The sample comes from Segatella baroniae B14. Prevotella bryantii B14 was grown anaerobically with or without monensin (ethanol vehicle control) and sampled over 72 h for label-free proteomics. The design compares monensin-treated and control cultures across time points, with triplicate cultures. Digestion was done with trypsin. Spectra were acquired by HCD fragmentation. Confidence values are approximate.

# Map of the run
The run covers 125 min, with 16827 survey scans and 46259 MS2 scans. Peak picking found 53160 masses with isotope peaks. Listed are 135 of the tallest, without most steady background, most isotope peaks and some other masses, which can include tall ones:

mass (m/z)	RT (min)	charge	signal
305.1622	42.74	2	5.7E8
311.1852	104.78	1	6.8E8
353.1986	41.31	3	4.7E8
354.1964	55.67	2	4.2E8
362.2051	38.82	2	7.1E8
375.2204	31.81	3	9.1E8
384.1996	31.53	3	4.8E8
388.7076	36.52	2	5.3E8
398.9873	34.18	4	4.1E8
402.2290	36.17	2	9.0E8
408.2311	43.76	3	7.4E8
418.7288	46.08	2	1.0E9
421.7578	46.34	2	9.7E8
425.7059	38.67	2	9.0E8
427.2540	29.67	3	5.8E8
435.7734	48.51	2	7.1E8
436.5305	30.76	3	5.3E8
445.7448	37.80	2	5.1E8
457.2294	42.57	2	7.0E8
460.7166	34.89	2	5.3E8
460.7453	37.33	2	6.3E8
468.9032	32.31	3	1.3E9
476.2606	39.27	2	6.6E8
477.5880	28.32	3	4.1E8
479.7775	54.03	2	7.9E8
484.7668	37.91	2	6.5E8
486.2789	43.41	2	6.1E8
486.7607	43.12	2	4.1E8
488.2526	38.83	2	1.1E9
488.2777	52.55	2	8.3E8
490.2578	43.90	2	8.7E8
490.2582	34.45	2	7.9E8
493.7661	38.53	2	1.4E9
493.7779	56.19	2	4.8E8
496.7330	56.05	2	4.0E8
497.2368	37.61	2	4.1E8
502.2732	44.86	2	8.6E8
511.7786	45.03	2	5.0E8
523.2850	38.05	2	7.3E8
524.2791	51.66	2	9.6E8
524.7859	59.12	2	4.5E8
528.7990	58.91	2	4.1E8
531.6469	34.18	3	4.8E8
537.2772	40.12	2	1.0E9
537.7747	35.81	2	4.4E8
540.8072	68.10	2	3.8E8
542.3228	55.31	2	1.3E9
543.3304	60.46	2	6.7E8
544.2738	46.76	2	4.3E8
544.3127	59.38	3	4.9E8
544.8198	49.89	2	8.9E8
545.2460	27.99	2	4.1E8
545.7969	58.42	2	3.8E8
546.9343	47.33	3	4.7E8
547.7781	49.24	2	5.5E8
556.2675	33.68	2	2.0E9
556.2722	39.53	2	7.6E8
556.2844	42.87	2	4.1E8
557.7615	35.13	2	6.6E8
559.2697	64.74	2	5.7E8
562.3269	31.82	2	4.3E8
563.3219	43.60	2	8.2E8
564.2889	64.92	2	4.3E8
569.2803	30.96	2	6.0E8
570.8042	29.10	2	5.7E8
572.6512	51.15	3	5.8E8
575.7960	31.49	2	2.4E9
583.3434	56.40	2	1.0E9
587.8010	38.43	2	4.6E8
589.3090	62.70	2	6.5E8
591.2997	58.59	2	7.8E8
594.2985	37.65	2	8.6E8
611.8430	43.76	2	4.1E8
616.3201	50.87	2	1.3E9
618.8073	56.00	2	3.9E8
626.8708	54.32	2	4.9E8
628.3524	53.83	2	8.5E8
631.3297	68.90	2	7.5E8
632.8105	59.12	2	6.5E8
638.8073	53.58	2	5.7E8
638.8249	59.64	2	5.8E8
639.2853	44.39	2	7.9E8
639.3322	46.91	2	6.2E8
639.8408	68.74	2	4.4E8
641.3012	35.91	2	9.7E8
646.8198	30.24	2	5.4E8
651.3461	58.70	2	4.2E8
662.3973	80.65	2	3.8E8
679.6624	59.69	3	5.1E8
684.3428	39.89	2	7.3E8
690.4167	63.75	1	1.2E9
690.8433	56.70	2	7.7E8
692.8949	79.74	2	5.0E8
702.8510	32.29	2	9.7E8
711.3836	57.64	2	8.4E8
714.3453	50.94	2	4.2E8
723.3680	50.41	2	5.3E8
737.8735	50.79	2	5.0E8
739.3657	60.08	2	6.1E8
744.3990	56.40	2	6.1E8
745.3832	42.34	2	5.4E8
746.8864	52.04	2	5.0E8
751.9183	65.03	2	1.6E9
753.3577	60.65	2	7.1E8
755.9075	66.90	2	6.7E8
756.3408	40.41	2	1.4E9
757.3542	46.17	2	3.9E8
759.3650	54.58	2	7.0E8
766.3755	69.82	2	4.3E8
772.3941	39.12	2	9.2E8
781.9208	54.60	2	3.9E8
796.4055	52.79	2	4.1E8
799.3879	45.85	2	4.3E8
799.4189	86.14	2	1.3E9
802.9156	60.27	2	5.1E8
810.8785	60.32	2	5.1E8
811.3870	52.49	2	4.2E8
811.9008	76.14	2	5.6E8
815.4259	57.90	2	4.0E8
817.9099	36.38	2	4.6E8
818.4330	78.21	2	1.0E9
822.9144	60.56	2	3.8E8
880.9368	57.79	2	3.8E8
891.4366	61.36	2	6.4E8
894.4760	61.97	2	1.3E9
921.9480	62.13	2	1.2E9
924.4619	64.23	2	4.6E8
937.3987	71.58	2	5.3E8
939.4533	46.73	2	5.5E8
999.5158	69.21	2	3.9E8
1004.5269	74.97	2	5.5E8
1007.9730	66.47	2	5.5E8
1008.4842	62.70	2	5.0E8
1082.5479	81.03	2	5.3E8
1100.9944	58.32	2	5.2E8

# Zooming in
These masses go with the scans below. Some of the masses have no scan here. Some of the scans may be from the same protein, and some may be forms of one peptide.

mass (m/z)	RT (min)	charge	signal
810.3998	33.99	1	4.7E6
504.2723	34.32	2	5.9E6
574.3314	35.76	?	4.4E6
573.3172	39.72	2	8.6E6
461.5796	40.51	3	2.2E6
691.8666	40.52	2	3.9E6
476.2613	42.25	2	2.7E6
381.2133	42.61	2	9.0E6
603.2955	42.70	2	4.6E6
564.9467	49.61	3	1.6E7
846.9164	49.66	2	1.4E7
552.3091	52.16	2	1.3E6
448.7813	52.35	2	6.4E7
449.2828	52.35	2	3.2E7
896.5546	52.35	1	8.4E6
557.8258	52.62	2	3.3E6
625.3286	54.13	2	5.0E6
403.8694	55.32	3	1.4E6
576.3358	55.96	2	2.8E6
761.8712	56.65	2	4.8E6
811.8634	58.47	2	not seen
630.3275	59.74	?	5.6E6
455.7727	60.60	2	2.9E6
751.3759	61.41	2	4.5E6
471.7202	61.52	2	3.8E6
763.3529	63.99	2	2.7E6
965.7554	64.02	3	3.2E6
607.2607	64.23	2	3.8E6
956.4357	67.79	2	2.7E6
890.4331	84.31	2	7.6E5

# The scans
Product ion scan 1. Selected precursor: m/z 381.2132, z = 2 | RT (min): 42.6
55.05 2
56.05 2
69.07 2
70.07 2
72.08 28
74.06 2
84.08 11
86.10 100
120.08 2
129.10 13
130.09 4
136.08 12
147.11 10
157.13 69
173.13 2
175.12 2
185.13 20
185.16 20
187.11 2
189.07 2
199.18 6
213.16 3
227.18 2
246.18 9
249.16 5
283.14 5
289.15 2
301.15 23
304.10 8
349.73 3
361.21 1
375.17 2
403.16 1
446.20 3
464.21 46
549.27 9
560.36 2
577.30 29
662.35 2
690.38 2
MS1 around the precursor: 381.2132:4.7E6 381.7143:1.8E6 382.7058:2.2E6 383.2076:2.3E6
ID: VIGMDVK
Chance of being right: 0.99
Protein: Putative lipoprotein (PBR_2761, D8DZ48, Segatella baroniae)
Ions assigned: 72.08 = immonium V, 84.08 = immonium K-NH3, 86.10 = immonium L/I, 129.10 = y1-H2O, 130.09 = y1-NH3, 147.11 = y1, 185.16 = a2, 213.16 = b2, 246.18 = y2, 304.10 = internal-GMD, 361.21 = y3, 403.16 = internal-GMDV, 549.27 = y5, 662.35 = y6

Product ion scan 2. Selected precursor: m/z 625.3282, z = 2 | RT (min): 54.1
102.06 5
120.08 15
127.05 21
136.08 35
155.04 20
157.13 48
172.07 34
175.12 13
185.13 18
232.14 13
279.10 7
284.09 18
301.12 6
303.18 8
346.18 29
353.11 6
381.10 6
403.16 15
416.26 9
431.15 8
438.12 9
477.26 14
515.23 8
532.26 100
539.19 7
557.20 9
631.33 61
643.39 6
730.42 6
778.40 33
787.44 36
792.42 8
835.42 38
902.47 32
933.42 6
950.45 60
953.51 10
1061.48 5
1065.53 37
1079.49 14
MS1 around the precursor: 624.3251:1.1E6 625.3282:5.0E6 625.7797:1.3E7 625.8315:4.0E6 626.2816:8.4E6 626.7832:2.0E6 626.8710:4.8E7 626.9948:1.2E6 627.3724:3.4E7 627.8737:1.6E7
ID: AIYDGSNLIQR
Chance of being right: 0.99
Protein: Putative lipoprotein (PBR_2788, D8DZ74, Segatella baroniae)
Ions assigned: 136.08 = immonium Y, 157.13 = a2, 175.12 = y1, 185.13 = b2, 303.18 = y2, 416.26 = y3, 643.39 = y5, 730.42 = y6, 787.44 = y7, 902.47 = y8, 1065.53 = y9
Likely interfering peptide: GNENGFVWNGR, 2+, precursor 625.29. Ions: 172.07 = b2, 232.14 = y2, 301.12 = b3, 346.18 = y3, 532.26 = y4, 631.33 = y5, 778.40 = y6, 835.42 = y7

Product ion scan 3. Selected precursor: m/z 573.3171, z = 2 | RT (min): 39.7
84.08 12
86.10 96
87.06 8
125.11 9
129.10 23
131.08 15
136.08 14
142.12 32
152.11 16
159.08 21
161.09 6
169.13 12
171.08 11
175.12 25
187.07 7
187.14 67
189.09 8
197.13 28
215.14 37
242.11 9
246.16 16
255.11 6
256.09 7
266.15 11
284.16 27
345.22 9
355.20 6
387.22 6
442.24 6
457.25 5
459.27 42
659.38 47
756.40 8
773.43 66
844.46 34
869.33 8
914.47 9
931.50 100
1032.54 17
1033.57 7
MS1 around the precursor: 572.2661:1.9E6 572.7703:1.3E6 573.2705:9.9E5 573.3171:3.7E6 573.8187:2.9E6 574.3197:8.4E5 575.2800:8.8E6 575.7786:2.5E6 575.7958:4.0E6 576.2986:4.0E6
ID: LTSANSINVAR
Chance of being right: 0.99
Protein: Threonine synthase (thrC, D8DYR9, Segatella baroniae)
Ions assigned: 86.10 = immonium L/I, 87.06 = immonium N, 131.08 = internal-SA-CO, 159.08 = internal-SA, 161.09 = internal-TS-CO, 171.08 = internal-TS-H2O, 175.12 = y1, 187.14 = a2, 189.09 = internal-TS, 197.13 = b2-H2O, 215.14 = b2, 246.16 = y2, 284.16 = b3-H2O, 345.22 = y3, 355.20 = b4-H2O, 387.22 = y7++, 442.24 = y4-NH3, 457.25 = y9-H2O++, 459.27 = y4, 659.38 = y6, 756.40 = y7-NH3, 773.43 = y7, 844.46 = y8, 914.47 = y9-NH3, 931.50 = y9, 1032.54 = y10

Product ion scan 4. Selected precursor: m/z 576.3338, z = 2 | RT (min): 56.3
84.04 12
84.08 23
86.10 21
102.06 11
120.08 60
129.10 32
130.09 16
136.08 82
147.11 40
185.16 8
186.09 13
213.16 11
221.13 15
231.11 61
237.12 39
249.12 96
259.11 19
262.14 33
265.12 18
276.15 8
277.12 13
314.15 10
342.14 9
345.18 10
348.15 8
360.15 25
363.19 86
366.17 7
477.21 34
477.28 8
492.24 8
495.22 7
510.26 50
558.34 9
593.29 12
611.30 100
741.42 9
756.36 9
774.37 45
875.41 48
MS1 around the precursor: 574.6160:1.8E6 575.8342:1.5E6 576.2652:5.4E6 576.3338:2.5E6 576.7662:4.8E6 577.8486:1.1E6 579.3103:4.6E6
ID: no peptide assigned
Seems to contain ions of: EFTYTFTDK, 2+, precursor 576.26. Ions: 147.11 = y1, 262.14 = y2, 277.12 = b2, 363.19 = y3, 510.26 = y4, 611.30 = y5, 774.37 = y6, 875.41 = y7

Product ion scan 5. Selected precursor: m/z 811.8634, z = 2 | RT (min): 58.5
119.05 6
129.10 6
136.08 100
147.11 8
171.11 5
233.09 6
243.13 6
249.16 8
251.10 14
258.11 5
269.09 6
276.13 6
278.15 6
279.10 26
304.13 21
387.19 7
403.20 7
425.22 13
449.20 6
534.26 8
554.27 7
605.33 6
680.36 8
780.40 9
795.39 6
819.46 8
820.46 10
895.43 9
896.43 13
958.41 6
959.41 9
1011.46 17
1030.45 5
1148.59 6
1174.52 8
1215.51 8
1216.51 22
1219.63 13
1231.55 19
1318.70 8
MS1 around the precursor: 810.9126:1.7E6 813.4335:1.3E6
ID: YDLGYDTDYEQIK
Chance of being right: 0.99
Protein: Putative lipoprotein (PBR_2788, D8DZ74, Segatella baroniae)
Ions assigned: 129.10 = y1-H2O, 136.08 = immonium Y, 147.11 = y1, 171.11 = internal-LG, 251.10 = a2, 258.11 = internal-EQ, 279.10 = b2, 449.20 = b4, 534.26 = internal-YEQI, 680.36 = y5, 795.39 = y6, 896.43 = y7, 1011.46 = y8, 1174.52 = y9, 1231.55 = y10

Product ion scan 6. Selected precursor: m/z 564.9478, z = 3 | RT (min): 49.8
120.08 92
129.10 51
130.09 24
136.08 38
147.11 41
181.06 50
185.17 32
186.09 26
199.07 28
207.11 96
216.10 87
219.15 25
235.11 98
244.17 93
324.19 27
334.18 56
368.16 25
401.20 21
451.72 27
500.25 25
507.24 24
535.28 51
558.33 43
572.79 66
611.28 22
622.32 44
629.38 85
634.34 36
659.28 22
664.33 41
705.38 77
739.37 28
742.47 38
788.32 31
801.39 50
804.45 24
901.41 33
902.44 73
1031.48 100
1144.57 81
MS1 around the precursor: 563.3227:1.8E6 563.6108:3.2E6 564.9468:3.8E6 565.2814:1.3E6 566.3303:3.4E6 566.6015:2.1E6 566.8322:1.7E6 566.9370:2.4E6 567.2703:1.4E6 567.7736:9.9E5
ID: SQSFVIETHEQYPK
Chance of being right: 0.99
Protein: Uncharacterized protein (PBR_2602, D8DYV7, Segatella baroniae)
Ions assigned: 120.08 = immonium F, 129.10 = y1-H2O, 130.09 = y1-NH3, 136.08 = immonium Y, 147.11 = y1, 199.07 = b2-NH3, 207.11 = internal-SF-CO, 216.10 = b2, 235.11 = internal-SF, 244.17 = y2, 334.18 = internal-SFV, 368.16 = internal-ETH, 401.20 = y6++, 451.72 = y7++, 507.24 = y8-H2O++, 572.79 = y9++, 622.32 = y10++, 664.33 = y5, 739.37 = y12++, 801.39 = y6, 902.44 = y7, 1031.48 = y8, 1144.57 = y9

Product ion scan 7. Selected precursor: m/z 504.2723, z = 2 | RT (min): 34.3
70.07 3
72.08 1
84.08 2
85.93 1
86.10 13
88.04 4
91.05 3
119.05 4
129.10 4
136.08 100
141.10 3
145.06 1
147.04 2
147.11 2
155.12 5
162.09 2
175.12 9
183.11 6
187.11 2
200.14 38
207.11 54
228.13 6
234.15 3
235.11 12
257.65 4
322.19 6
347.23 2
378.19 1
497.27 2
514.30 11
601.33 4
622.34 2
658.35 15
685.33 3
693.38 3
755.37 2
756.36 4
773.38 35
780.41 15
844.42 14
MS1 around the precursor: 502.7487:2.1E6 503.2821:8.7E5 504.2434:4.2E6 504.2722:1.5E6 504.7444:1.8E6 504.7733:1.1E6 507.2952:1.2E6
ID: NISASSTLSK
Chance of being right: 0.99
Protein: Putative lipoprotein (PBR_2761, D8DZ48, Segatella baroniae)
Ions assigned: 84.08 = immonium K-NH3, 86.10 = immonium L/I, 129.10 = y1-H2O, 147.11 = y1, 200.14 = a2, 228.13 = b2, 234.15 = y2, 347.23 = y3, 622.34 = y6, 693.38 = y7, 780.41 = y8

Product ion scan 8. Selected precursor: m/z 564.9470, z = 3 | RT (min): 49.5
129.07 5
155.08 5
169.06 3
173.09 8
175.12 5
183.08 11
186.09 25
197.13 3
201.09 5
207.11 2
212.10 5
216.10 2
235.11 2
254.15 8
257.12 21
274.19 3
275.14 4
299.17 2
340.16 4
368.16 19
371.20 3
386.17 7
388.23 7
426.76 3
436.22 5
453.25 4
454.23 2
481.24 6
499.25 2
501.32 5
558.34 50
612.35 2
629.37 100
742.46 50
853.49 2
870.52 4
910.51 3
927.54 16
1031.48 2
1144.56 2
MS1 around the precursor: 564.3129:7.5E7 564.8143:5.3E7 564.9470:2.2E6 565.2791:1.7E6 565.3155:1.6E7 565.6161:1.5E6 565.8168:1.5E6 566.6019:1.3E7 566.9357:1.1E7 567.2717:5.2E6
Same precursor as scan 6 and at about the same time. The peaks in common include scan 6's b2, y8 and y9.
ID: SQSFVIETHEQYPK
Chance of being right: 0.60
Protein: Uncharacterized protein (PBR_2602, D8DYV7, Segatella baroniae), if the peptide is right
Ions assigned: 216.10 = b2, 275.14 = a3, 1031.48 = y8, 1144.56 = y9
Likely interfering peptide: EAGQIAGLNVR, 2+, precursor 564.31. Ions: 175.12 = y1, 201.09 = b2, 274.19 = y2, 386.17 = b4, 388.23 = y3, 499.25 = b5, 501.32 = y4, 558.34 = y5, 629.37 = y6, 742.46 = y7, 870.52 = y8, 927.54 = y9

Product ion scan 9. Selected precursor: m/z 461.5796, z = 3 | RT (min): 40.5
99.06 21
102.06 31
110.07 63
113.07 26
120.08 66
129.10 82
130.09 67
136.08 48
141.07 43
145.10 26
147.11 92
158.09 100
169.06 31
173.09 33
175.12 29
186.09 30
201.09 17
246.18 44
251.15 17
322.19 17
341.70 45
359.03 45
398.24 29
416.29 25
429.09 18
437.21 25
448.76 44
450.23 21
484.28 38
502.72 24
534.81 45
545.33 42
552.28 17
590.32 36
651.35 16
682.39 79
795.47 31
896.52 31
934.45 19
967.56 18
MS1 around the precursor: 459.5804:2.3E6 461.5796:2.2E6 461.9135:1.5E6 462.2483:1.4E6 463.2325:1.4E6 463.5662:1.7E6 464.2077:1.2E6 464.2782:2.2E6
ID: NAETATLHEAVVK
Chance of being right: 0.99
Protein: Threonine synthase (thrC, D8DYR9, Segatella baroniae)
Ions assigned: 102.06 = immonium E, 110.07 = immonium H, 129.10 = y1-H2O, 130.09 = y1-NH3, 145.10 = internal-TA-CO, 147.11 = y1, 158.09 = a2, 169.06 = b2-NH3, 173.09 = internal-TA, 186.09 = b2, 201.09 = internal-AE, 246.18 = y2, 251.15 = internal-LH, 341.70 = y6++, 398.24 = y7++, 416.29 = y4, 437.21 = internal-HEAV, 448.76 = y8++, 484.28 = y9++, 534.81 = y10++, 545.33 = y5, 590.32 = y11-H2O++, 682.39 = y6, 795.47 = y7, 896.52 = y8, 967.56 = y9

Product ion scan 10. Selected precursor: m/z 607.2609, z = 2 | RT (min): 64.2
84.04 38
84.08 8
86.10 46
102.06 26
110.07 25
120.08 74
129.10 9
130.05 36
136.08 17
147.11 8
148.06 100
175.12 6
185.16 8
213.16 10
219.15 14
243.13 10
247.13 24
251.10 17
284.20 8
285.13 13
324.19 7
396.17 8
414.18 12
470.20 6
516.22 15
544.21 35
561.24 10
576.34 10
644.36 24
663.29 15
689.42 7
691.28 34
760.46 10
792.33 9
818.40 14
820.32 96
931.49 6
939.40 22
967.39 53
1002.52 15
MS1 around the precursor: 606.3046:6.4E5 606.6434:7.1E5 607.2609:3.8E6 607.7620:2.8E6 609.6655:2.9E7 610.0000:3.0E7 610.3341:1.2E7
ID: DYQHFEFVE
Chance of being right: 0.99
Protein: Putative lipoprotein (PBR_2761, D8DZ48, Segatella baroniae)
Ions assigned: 84.04 = immonium E-H2O, 102.06 = immonium E, 110.07 = immonium H, 120.08 = immonium F, 130.05 = y1-H2O, 136.08 = immonium Y, 148.06 = y1, 247.13 = y2, 251.10 = a2, 285.13 = internal-HF, 396.17 = internal-HFE-H2O, 414.18 = internal-HFE, 516.22 = a4, 544.21 = b4, 561.24 = internal-HFEF, 663.29 = a5, 691.28 = b5, 792.33 = a6, 820.32 = b6, 939.40 = a7, 967.39 = b7

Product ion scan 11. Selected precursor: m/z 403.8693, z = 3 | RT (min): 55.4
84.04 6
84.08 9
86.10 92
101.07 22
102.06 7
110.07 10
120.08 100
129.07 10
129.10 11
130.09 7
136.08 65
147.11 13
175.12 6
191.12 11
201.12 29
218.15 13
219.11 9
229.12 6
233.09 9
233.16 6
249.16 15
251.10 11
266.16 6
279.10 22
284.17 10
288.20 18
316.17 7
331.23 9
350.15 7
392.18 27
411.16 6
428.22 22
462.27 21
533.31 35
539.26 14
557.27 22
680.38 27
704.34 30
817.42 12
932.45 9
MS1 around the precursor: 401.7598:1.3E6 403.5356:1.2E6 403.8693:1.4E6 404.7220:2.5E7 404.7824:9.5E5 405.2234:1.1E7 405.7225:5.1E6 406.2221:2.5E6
ID: IYDLFEGSHK as its M+1 isotope
Chance of being right: 0.99
Protein: Threonine synthase (thrC, D8DYR9, Segatella baroniae)
Ions assigned: 84.04 = immonium E-H2O, 84.08 = immonium K-NH3, 86.10 = immonium L/I, 102.06 = immonium E, 110.07 = immonium H, 120.08 = immonium F, 129.10 = y1-H2O, 130.09 = y1-NH3, 136.08 = immonium Y, 147.11 = y1, 201.12 = internal-DL-CO, 229.12 = internal-DL, 249.16 = a2, 251.10 = internal-YD-CO, 266.16 = y2-H2O, 279.10 = internal-YD, 284.17 = y2, 392.18 = b3, 411.16 = internal-EGSH, 428.22 = y4, 539.26 = y5-H2O, 557.27 = y5, 704.34 = y6, 817.42 = y7, 932.45 = y8

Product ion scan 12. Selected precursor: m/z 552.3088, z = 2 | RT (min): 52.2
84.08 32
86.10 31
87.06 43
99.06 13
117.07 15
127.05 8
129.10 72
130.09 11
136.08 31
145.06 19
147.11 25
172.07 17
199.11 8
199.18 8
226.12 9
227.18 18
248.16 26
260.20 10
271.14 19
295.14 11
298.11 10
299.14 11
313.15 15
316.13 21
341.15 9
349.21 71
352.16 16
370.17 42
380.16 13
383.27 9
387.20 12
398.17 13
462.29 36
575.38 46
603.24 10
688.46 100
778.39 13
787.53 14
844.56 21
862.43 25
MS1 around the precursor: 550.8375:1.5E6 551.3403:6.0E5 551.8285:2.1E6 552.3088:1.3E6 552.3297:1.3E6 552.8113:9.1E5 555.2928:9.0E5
ID: KLPDQFDLK
Chance of being right: 0.90
Protein: Putative lipoprotein (PBR_2761, D8DZ48, Segatella baroniae)
Ions assigned: 84.08 = immonium K-NH3, 86.10 = immonium L/I, 129.10 = y1-H2O, 130.09 = y1-NH3, 147.11 = y1, 260.20 = y2, 862.43 = y7
Likely interfering peptide: GSNGVILITTK, 2+, precursor 551.83. Ions: 145.06 = b2, 248.16 = y2, 316.13 = b4, 349.21 = y3, 462.29 = y4, 575.38 = y5, 688.46 = y6, 787.53 = y7

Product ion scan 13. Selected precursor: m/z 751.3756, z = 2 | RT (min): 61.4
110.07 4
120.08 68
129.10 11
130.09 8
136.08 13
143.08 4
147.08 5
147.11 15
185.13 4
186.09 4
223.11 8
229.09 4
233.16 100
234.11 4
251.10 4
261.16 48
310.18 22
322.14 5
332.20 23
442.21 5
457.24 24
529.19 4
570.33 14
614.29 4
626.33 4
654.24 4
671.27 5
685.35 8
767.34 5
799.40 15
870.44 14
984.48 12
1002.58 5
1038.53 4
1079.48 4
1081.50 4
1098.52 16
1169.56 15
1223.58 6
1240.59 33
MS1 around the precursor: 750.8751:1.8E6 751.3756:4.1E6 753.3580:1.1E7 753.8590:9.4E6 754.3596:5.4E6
ID: FIAANNANDIFYK as its M+1 isotope
Chance of being right: 0.99
Protein: Threonine synthase (thrC, D8DYR9, Segatella baroniae)
Ions assigned: 120.08 = immonium F, 129.10 = y1-H2O, 130.09 = y1-NH3, 136.08 = immonium Y, 143.08 = internal-AA, 147.11 = y1, 185.13 = internal-IA, 186.09 = internal-AN, 229.09 = internal-NN, 233.16 = a2, 261.16 = b2, 310.18 = y2, 332.20 = b3, 457.24 = y3, 570.33 = y4, 614.29 = b6-NH3, 685.35 = y5, 799.40 = y6, 870.44 = y7, 984.48 = y8, 1081.50 = y9-NH3, 1098.52 = y9, 1169.56 = y10, 1223.58 = y11-NH3, 1240.59 = y11

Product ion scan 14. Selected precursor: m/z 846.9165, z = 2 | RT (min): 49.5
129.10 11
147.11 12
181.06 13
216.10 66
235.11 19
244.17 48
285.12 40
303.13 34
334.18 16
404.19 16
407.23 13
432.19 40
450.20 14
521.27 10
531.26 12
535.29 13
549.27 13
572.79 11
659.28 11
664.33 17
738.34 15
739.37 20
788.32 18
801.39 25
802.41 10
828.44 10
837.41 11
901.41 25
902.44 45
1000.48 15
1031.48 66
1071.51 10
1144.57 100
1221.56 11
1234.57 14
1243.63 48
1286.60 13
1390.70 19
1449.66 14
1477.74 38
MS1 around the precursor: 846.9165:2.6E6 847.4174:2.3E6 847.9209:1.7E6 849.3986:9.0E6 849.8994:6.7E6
The same neutral mass as scan 6, at another charge and at about the same time. The peaks in common include scan 6's y2, y5, y6, y7, y8, y9, y9++ and y12++.
ID: SQSFVIETHEQYPK
Chance of being right: 0.99
Protein: Uncharacterized protein (PBR_2602, D8DYV7, Segatella baroniae)
Ions assigned: 129.10 = y1-H2O, 147.11 = y1, 216.10 = b2, 235.11 = internal-SF, 244.17 = y2, 285.12 = b3-H2O, 303.13 = b3, 334.18 = internal-SFV, 407.23 = y3, 432.19 = b4-H2O, 450.20 = b4, 521.27 = a5, 531.26 = b5-H2O, 535.29 = y4, 549.27 = b5, 572.79 = y9++, 664.33 = y5, 739.37 = y12++, 801.39 = y6, 902.44 = y7, 1031.48 = y8, 1144.57 = y9, 1243.63 = y10, 1286.60 = b11, 1390.70 = y11, 1449.66 = b12, 1477.74 = y12

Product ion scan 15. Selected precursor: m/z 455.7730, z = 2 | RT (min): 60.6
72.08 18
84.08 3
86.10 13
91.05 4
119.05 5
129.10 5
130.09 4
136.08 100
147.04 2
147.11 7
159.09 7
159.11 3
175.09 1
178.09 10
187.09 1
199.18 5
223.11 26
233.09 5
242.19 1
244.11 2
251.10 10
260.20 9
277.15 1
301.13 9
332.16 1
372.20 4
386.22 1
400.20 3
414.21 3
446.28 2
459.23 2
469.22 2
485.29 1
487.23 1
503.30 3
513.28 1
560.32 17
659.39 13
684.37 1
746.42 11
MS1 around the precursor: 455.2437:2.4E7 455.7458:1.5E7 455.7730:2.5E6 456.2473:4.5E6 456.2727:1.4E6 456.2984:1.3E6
ID: LLQYFVK
Chance of being right: 0.80
Protein: Threonine synthase (thrC, D8DYR9, Segatella baroniae), if the peptide is right
Ions assigned: 72.08 = immonium V, 84.08 = immonium K-NH3, 86.10 = immonium L/I, 129.10 = y1-H2O, 130.09 = y1-NH3, 136.08 = immonium Y, 147.11 = y1, 199.18 = a2, 684.37 = y5, 746.42 = b6-H2O
Likely interfering peptide: YSVGGWLK, 2+, precursor 455.24. Ions: 251.10 = b2, 260.20 = y2, 446.28 = y3, 503.30 = y4, 560.32 = y5, 659.39 = y6

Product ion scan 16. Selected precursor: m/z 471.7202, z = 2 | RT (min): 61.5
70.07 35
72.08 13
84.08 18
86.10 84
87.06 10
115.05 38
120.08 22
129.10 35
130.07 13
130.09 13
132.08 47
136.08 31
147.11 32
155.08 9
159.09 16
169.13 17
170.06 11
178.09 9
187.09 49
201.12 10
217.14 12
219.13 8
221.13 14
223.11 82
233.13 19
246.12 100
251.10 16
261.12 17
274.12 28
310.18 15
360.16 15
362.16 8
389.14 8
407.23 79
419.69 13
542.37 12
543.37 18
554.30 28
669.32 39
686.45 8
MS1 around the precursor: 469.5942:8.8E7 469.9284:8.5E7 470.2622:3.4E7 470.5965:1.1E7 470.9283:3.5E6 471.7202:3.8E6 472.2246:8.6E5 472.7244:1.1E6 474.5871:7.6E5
ID: SWDFPYK
Chance of being right: 0.99
Protein: Putative lipoprotein (PBR_2761, D8DZ48, Segatella baroniae)
Ions assigned: 70.07 = immonium P, 84.08 = immonium K-NH3, 120.08 = immonium F, 129.10 = y1-H2O, 130.09 = y1-NH3, 136.08 = immonium Y, 147.11 = y1, 159.09 = immonium W, 233.13 = internal-PY-CO, 246.12 = a2, 261.12 = internal-PY, 274.12 = b2, 310.18 = y2, 360.16 = internal-DFP, 389.14 = b3, 407.23 = y3, 419.69 = y6-NH3++, 554.30 = y4, 669.32 = y5

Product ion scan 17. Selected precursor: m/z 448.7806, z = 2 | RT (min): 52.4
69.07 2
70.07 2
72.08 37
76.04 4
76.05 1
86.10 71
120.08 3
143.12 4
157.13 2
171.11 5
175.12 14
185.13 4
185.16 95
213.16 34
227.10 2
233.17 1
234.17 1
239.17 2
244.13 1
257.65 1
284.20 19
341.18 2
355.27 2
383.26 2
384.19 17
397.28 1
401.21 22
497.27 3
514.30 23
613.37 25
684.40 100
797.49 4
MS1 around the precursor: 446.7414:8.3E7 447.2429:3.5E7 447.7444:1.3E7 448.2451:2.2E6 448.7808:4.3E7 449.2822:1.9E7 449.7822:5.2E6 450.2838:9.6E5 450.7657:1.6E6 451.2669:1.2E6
ID: VIAVLPER
Chance of being right: 0.99
Protein: Uncharacterized protein (PBR_2602, D8DYV7, Segatella baroniae)
Ions assigned: 70.07 = immonium P, 72.08 = immonium V, 86.10 = immonium L/I, 143.12 = internal-AV-CO, 157.13 = internal-IA-CO, 171.11 = internal-AV, 175.12 = y1, 185.13 = internal-IA, 185.16 = a2, 213.16 = b2, 227.10 = internal-PE, 257.65 = y4++, 284.20 = b3, 355.27 = a4, 383.26 = b4, 384.19 = y3-NH3, 397.28 = internal-IAVL, 401.21 = y3, 497.27 = y4-NH3, 514.30 = y4, 613.37 = y5, 684.40 = y6, 797.49 = y7

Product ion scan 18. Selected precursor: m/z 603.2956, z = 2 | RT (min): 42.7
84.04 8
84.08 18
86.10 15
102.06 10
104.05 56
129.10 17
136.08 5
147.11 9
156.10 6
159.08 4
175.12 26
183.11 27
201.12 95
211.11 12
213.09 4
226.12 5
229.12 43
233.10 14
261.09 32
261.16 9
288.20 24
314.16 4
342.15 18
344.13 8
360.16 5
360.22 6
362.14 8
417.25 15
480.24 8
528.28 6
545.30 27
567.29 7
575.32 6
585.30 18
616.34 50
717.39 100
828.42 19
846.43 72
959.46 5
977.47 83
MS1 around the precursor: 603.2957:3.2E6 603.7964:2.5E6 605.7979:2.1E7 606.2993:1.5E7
ID: EVMETAQEIR
Chance of being right: 0.99
Protein: Putative lipoprotein (PBR_2761, D8DZ48, Segatella baroniae)
Ions assigned: 84.04 = immonium E-H2O, 86.10 = immonium L/I, 102.06 = a1, 104.05 = immonium M, 175.12 = y1, 201.12 = a2, 211.11 = b2-H2O, 229.12 = b2, 233.10 = internal-ME-CO, 261.09 = internal-ME, 288.20 = y2, 342.15 = b3-H2O, 344.13 = internal-MET-H2O, 360.16 = b3, 362.14 = internal-MET, 417.25 = y3, 480.24 = y8-H2O++, 528.28 = y4-NH3, 545.30 = y4, 616.34 = y5, 717.39 = y6, 828.42 = y7-H2O, 846.43 = y7, 959.46 = y8-H2O, 977.47 = y8

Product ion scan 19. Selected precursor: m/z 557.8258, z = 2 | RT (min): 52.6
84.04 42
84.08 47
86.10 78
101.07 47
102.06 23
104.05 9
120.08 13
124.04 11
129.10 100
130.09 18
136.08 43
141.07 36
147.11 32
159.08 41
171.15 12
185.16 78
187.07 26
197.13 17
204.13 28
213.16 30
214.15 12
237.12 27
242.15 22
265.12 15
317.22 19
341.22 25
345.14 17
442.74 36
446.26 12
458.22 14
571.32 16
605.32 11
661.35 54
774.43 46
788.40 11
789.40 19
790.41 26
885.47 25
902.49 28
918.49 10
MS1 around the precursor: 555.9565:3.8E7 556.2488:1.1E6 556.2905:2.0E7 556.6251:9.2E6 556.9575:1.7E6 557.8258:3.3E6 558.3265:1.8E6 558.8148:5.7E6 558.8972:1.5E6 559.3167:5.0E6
ID: VLQISQEIGK
Chance of being right: 0.99
Protein: Putative lipoprotein (PBR_2761, D8DZ48, Segatella baroniae)
Ions assigned: 84.04 = immonium E-H2O, 84.08 = immonium K-NH3, 86.10 = immonium L/I, 101.07 = immonium Q, 102.06 = immonium E, 129.10 = y1-H2O, 130.09 = y1-NH3, 147.11 = y1, 185.16 = a2, 204.13 = y2, 213.16 = b2, 214.15 = internal-LQ-CO, 242.15 = internal-LQ, 317.22 = y3, 341.22 = b3, 345.14 = internal-SQE, 442.74 = y8-H2O++, 446.26 = y4, 458.22 = internal-ISQE, 661.35 = y6, 774.43 = y7, 885.47 = y8-NH3, 902.49 = y8

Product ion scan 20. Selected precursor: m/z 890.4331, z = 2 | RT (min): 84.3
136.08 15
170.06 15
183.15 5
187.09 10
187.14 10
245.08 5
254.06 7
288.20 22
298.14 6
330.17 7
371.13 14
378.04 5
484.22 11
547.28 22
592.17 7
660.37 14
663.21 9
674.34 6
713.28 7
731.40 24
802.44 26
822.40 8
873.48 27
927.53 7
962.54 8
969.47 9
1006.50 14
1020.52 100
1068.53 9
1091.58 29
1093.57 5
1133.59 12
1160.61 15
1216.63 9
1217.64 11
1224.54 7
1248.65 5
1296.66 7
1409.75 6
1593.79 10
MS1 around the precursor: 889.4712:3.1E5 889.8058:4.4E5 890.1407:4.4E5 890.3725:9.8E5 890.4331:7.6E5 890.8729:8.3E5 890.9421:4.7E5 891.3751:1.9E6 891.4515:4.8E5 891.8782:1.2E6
ID: no reliable match

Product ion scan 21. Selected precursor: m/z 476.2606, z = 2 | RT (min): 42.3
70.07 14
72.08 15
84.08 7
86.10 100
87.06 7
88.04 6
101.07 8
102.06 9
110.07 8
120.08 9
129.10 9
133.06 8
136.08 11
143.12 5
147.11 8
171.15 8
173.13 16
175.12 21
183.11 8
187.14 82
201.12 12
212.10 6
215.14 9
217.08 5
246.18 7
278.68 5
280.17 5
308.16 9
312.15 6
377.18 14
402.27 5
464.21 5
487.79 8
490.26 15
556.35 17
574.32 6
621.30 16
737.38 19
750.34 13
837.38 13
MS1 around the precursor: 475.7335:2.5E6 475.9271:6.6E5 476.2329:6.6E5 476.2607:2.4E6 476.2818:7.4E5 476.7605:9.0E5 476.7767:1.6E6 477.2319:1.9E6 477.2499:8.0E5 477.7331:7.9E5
ID: TIYGDGVVK
Chance of being right: 0.99
Protein: Putative lipoprotein (PBR_2761, D8DZ48, Segatella baroniae)
Ions assigned: 72.08 = immonium V, 84.08 = immonium K-NH3, 86.10 = immonium L/I, 88.04 = immonium D, 129.10 = y1-H2O, 136.08 = immonium Y, 147.11 = y1, 187.14 = a2, 215.14 = b2, 246.18 = y2, 402.27 = y4, 574.32 = y6, 737.38 = y7
Likely interfering peptide: LSEMLSDR, 2+, precursor 475.73. Ions: 175.12 = y1, 201.12 = b2, 377.18 = y3, 490.26 = y4, 621.30 = y5, 750.34 = y6, 837.38 = y7

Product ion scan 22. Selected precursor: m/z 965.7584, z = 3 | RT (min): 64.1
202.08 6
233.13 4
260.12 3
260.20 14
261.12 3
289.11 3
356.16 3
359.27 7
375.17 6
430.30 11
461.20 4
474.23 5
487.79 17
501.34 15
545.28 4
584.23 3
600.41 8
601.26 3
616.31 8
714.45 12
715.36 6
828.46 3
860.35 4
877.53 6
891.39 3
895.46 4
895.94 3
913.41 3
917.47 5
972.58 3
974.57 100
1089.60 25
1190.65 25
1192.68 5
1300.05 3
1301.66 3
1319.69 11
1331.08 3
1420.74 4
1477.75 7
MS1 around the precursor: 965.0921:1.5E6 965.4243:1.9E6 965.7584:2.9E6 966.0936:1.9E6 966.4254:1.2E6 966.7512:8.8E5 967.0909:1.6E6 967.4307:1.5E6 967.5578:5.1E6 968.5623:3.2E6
ID: unassigned

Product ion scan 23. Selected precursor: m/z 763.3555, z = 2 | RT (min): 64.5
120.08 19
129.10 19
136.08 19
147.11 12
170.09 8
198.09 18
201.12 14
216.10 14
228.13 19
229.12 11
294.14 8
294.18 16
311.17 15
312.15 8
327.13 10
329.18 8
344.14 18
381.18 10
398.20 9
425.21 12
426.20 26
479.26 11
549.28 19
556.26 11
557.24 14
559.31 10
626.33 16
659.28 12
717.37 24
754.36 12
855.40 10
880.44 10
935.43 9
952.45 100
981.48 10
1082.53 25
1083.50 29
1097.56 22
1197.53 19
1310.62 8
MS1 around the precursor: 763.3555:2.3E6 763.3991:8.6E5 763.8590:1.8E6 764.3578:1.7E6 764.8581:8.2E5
ID: QSINMPNDFNAFK
Chance of being right: 0.99
Protein: Threonine synthase (thrC, D8DYR9, Segatella baroniae)
Ions assigned: 120.08 = immonium F, 129.10 = y1-H2O, 147.11 = y1, 198.09 = b2-H2O, 201.12 = internal-SI, 216.10 = b2, 228.13 = internal-IN, 294.18 = y2, 311.17 = b3-H2O, 312.15 = b3-NH3, 327.13 = internal-PND, 329.18 = b3, 425.21 = b4-H2O, 426.20 = b4-NH3, 479.26 = y4, 556.26 = b5-H2O, 557.24 = b5-NH3, 626.33 = y5, 659.28 = internal-PNDFNA, 754.36 = p-H2O++, 855.40 = y7, 935.43 = y8-NH3, 952.45 = y8, 1083.50 = y9, 1197.53 = y10, 1310.62 = y11

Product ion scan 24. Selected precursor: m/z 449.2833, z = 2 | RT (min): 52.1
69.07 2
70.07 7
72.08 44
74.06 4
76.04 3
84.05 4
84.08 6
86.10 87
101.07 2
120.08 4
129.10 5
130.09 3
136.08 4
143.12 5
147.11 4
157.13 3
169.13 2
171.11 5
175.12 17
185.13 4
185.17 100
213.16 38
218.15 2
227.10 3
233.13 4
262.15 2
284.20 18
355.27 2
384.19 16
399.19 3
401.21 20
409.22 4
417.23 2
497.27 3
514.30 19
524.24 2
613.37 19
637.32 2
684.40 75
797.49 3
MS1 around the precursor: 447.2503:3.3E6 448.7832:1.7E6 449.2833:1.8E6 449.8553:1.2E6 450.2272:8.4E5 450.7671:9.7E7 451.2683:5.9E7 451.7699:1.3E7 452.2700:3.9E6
ID: VIAVLPER as its M+1 isotope
Chance of being right: 0.99
Protein: Uncharacterized protein (PBR_2602, D8DYV7, Segatella baroniae)
Ions assigned: 70.07 = immonium P, 72.08 = immonium V, 84.05 = immonium E-H2O, 86.10 = immonium L/I, 143.12 = internal-AV-CO, 157.13 = internal-IA-CO, 171.11 = internal-AV, 175.12 = y1, 185.13 = internal-IA, 185.17 = a2, 213.16 = b2, 227.10 = internal-PE, 284.20 = b3, 384.19 = y3-NH3, 401.21 = y3, 497.27 = y4-NH3, 514.30 = y4, 613.37 = y5, 684.40 = y6, 797.49 = y7

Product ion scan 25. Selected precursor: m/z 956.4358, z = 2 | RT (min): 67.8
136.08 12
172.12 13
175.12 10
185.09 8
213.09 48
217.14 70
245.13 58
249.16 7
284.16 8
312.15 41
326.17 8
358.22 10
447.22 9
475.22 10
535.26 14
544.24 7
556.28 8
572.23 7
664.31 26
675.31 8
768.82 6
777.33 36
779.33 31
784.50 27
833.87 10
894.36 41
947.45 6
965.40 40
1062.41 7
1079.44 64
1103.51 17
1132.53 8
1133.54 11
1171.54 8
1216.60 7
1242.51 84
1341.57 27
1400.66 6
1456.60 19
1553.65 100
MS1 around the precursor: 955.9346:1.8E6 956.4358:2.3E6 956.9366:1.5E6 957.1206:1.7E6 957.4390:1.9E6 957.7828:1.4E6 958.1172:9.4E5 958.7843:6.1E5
ID: MLLPDVYNADDETQMR as its M+1 isotope
Chance of being right: 0.99
Protein: Putative lipoprotein (PBR_2761, D8DZ48, Segatella baroniae)
Ions assigned: 136.08 = immonium Y, 175.12 = y1, 185.09 = internal-PD-CO, 213.09 = internal-PD, 217.14 = a2, 245.13 = b2, 312.15 = internal-PDV, 326.17 = internal-LPD, 358.22 = b3, 475.22 = internal-PDVY, 535.26 = y4, 664.31 = y5, 768.82 = y13-NH3++, 777.33 = y13++, 779.33 = y6, 833.87 = y14++, 894.36 = y7, 965.40 = y8, 1062.41 = y9-NH3, 1079.44 = y9, 1132.53 = b10, 1133.54 = b10 isotope, 1242.51 = y10, 1341.57 = y11, 1456.60 = y12, 1553.65 = y13

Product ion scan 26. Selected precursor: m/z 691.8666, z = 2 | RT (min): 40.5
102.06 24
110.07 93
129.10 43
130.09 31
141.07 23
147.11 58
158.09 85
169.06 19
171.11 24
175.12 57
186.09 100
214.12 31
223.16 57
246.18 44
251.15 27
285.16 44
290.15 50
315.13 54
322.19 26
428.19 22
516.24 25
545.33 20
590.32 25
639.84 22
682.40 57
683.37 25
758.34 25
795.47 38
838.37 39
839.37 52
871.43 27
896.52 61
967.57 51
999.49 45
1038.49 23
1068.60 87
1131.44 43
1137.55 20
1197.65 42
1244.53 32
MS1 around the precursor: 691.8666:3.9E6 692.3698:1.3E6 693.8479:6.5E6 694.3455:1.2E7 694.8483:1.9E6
Same neutral mass as scan 9, at another charge and at about the same time. Shared peaks include scan 9's b2, y1, y2, y5, y7 and y8.
ID: NAETATLHEAVVK
Chance of being right: 0.99
Protein: Threonine synthase (thrC, D8DYR9, Segatella baroniae)
Ions assigned: 102.06 = immonium E, 110.07 = immonium H, 129.10 = y1-H2O, 130.09 = y1-NH3, 147.11 = y1, 158.09 = a2, 169.06 = b2-NH3, 171.11 = internal-AV, 186.09 = b2, 223.16 = internal-LH-CO, 246.18 = y2, 251.15 = internal-LH, 315.13 = b3, 545.33 = y5, 590.32 = y11-H2O++, 795.47 = y7, 896.52 = y8, 1038.49 = b10, 1068.60 = y10, 1137.55 = b11, 1197.65 = y11

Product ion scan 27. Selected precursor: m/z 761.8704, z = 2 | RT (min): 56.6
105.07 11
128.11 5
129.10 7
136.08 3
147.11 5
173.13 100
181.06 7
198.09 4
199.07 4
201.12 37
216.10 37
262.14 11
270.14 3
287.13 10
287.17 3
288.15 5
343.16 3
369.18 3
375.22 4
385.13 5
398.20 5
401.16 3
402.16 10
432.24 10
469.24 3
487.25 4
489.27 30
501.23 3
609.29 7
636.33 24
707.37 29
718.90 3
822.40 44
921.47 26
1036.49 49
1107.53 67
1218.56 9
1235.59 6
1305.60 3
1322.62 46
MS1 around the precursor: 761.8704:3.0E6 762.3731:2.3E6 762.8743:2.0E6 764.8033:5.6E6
ID: TVSQADVDAFGGIDK
Chance of being right: 0.99
Protein: Putative lipoprotein (PBR_2761, D8DZ48, Segatella baroniae)
Ions assigned: 129.10 = y1-H2O, 147.11 = y1, 173.13 = a2, 198.09 = internal-SQ-H2O, 201.12 = b2, 216.10 = internal-SQ, 262.14 = y2, 270.14 = b3-H2O, 287.13 = internal-SQA, 288.15 = b3, 343.16 = internal-GGID, 375.22 = y3, 398.20 = b4-H2O, 401.16 = internal-ADVD, 402.16 = internal-SQAD, 432.24 = y4, 469.24 = b5-H2O, 487.25 = b5, 489.27 = y5, 609.29 = y12-H2O++, 636.33 = y6, 707.37 = y7, 822.40 = y8, 921.47 = y9, 1036.49 = y10, 1107.53 = y11, 1218.56 = y12-NH3, 1235.59 = y12, 1305.60 = y13-NH3, 1322.62 = y13

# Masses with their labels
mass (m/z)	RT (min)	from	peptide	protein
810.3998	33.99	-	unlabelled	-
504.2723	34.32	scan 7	NISASSTLSK	Putative lipoprotein (D8DZ48)
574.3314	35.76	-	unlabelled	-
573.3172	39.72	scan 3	LTSANSINVAR	thrC
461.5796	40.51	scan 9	NAETATLHEAVVK	thrC
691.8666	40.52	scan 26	NAETATLHEAVVK	thrC
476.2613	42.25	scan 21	TIYGDGVVK	Putative lipoprotein (D8DZ48)
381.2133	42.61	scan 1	VIGMDVK	Putative lipoprotein (D8DZ48)
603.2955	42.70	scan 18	EVMETAQEIR	Putative lipoprotein (D8DZ48)
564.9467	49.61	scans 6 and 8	SQSFVIETHEQYPK	Uncharacterized protein (D8DYV7)
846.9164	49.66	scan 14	SQSFVIETHEQYPK	Uncharacterized protein (D8DYV7)
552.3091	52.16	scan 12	KLPDQFDLK	Putative lipoprotein (D8DZ48)
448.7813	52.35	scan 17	VIAVLPER	Uncharacterized protein (D8DYV7)
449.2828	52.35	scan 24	VIAVLPER as its M+1 isotope	Uncharacterized protein (D8DYV7)
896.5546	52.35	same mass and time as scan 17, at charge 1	VIAVLPER	Uncharacterized protein (D8DYV7)
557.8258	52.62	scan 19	VLQISQEIGK	Putative lipoprotein (D8DZ48)
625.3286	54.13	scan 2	AIYDGSNLIQR	Putative lipoprotein (D8DZ74)
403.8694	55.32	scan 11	IYDLFEGSHK as its M+1 isotope	thrC
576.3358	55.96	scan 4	unlabelled	-
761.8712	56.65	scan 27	TVSQADVDAFGGIDK	Putative lipoprotein (D8DZ48)
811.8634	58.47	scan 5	YDLGYDTDYEQIK	Putative lipoprotein (D8DZ74)
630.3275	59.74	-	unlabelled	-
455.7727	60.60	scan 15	LLQYFVK (uncertain)	thrC, if the peptide is right
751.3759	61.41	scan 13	FIAANNANDIFYK as its M+1 isotope	thrC
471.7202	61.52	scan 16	SWDFPYK	Putative lipoprotein (D8DZ48)
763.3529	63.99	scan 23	QSINMPNDFNAFK	thrC
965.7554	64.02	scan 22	unlabelled	-
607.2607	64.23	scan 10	DYQHFEFVE	Putative lipoprotein (D8DZ48)
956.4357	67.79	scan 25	MLLPDVYNADDETQMR as its M+1 isotope	Putative lipoprotein (D8DZ48)
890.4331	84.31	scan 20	unlabelled	-

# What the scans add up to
- Scans 1, 7, 10, 12, 16, 18, 19, 21, 25 and 27: 10 peptides of Putative lipoprotein (PBR_2761, D8DZ48, Segatella baroniae). These scans cover residues 113-122, 130-138, 222-228, 266-275, 345-353, 373-387, 464-479, 490-499, 538-544 and 571-579 of its 579 residues.
- Scans 2 and 5: 2 peptides of Putative lipoprotein (PBR_2788, D8DZ74, Segatella baroniae). These scans cover residues 132-144 and 202-212 of its 230 residues.
- Scans 3, 9, 11, 13, 23 and 26: 5 peptides of Threonine synthase (thrC, D8DYR9, Segatella baroniae). These scans cover residues 9-21, 211-221, 278-290, 321-330 and 420-432 of its 438 residues. Scan 15 may belong here too.
- Scans 6, 14, 17 and 24: 2 peptides of Uncharacterized protein (PBR_2602, D8DYV7, Segatella baroniae). These scans cover residues 7-14 and 25-38 of its 131 residues. Scan 8 may belong here too.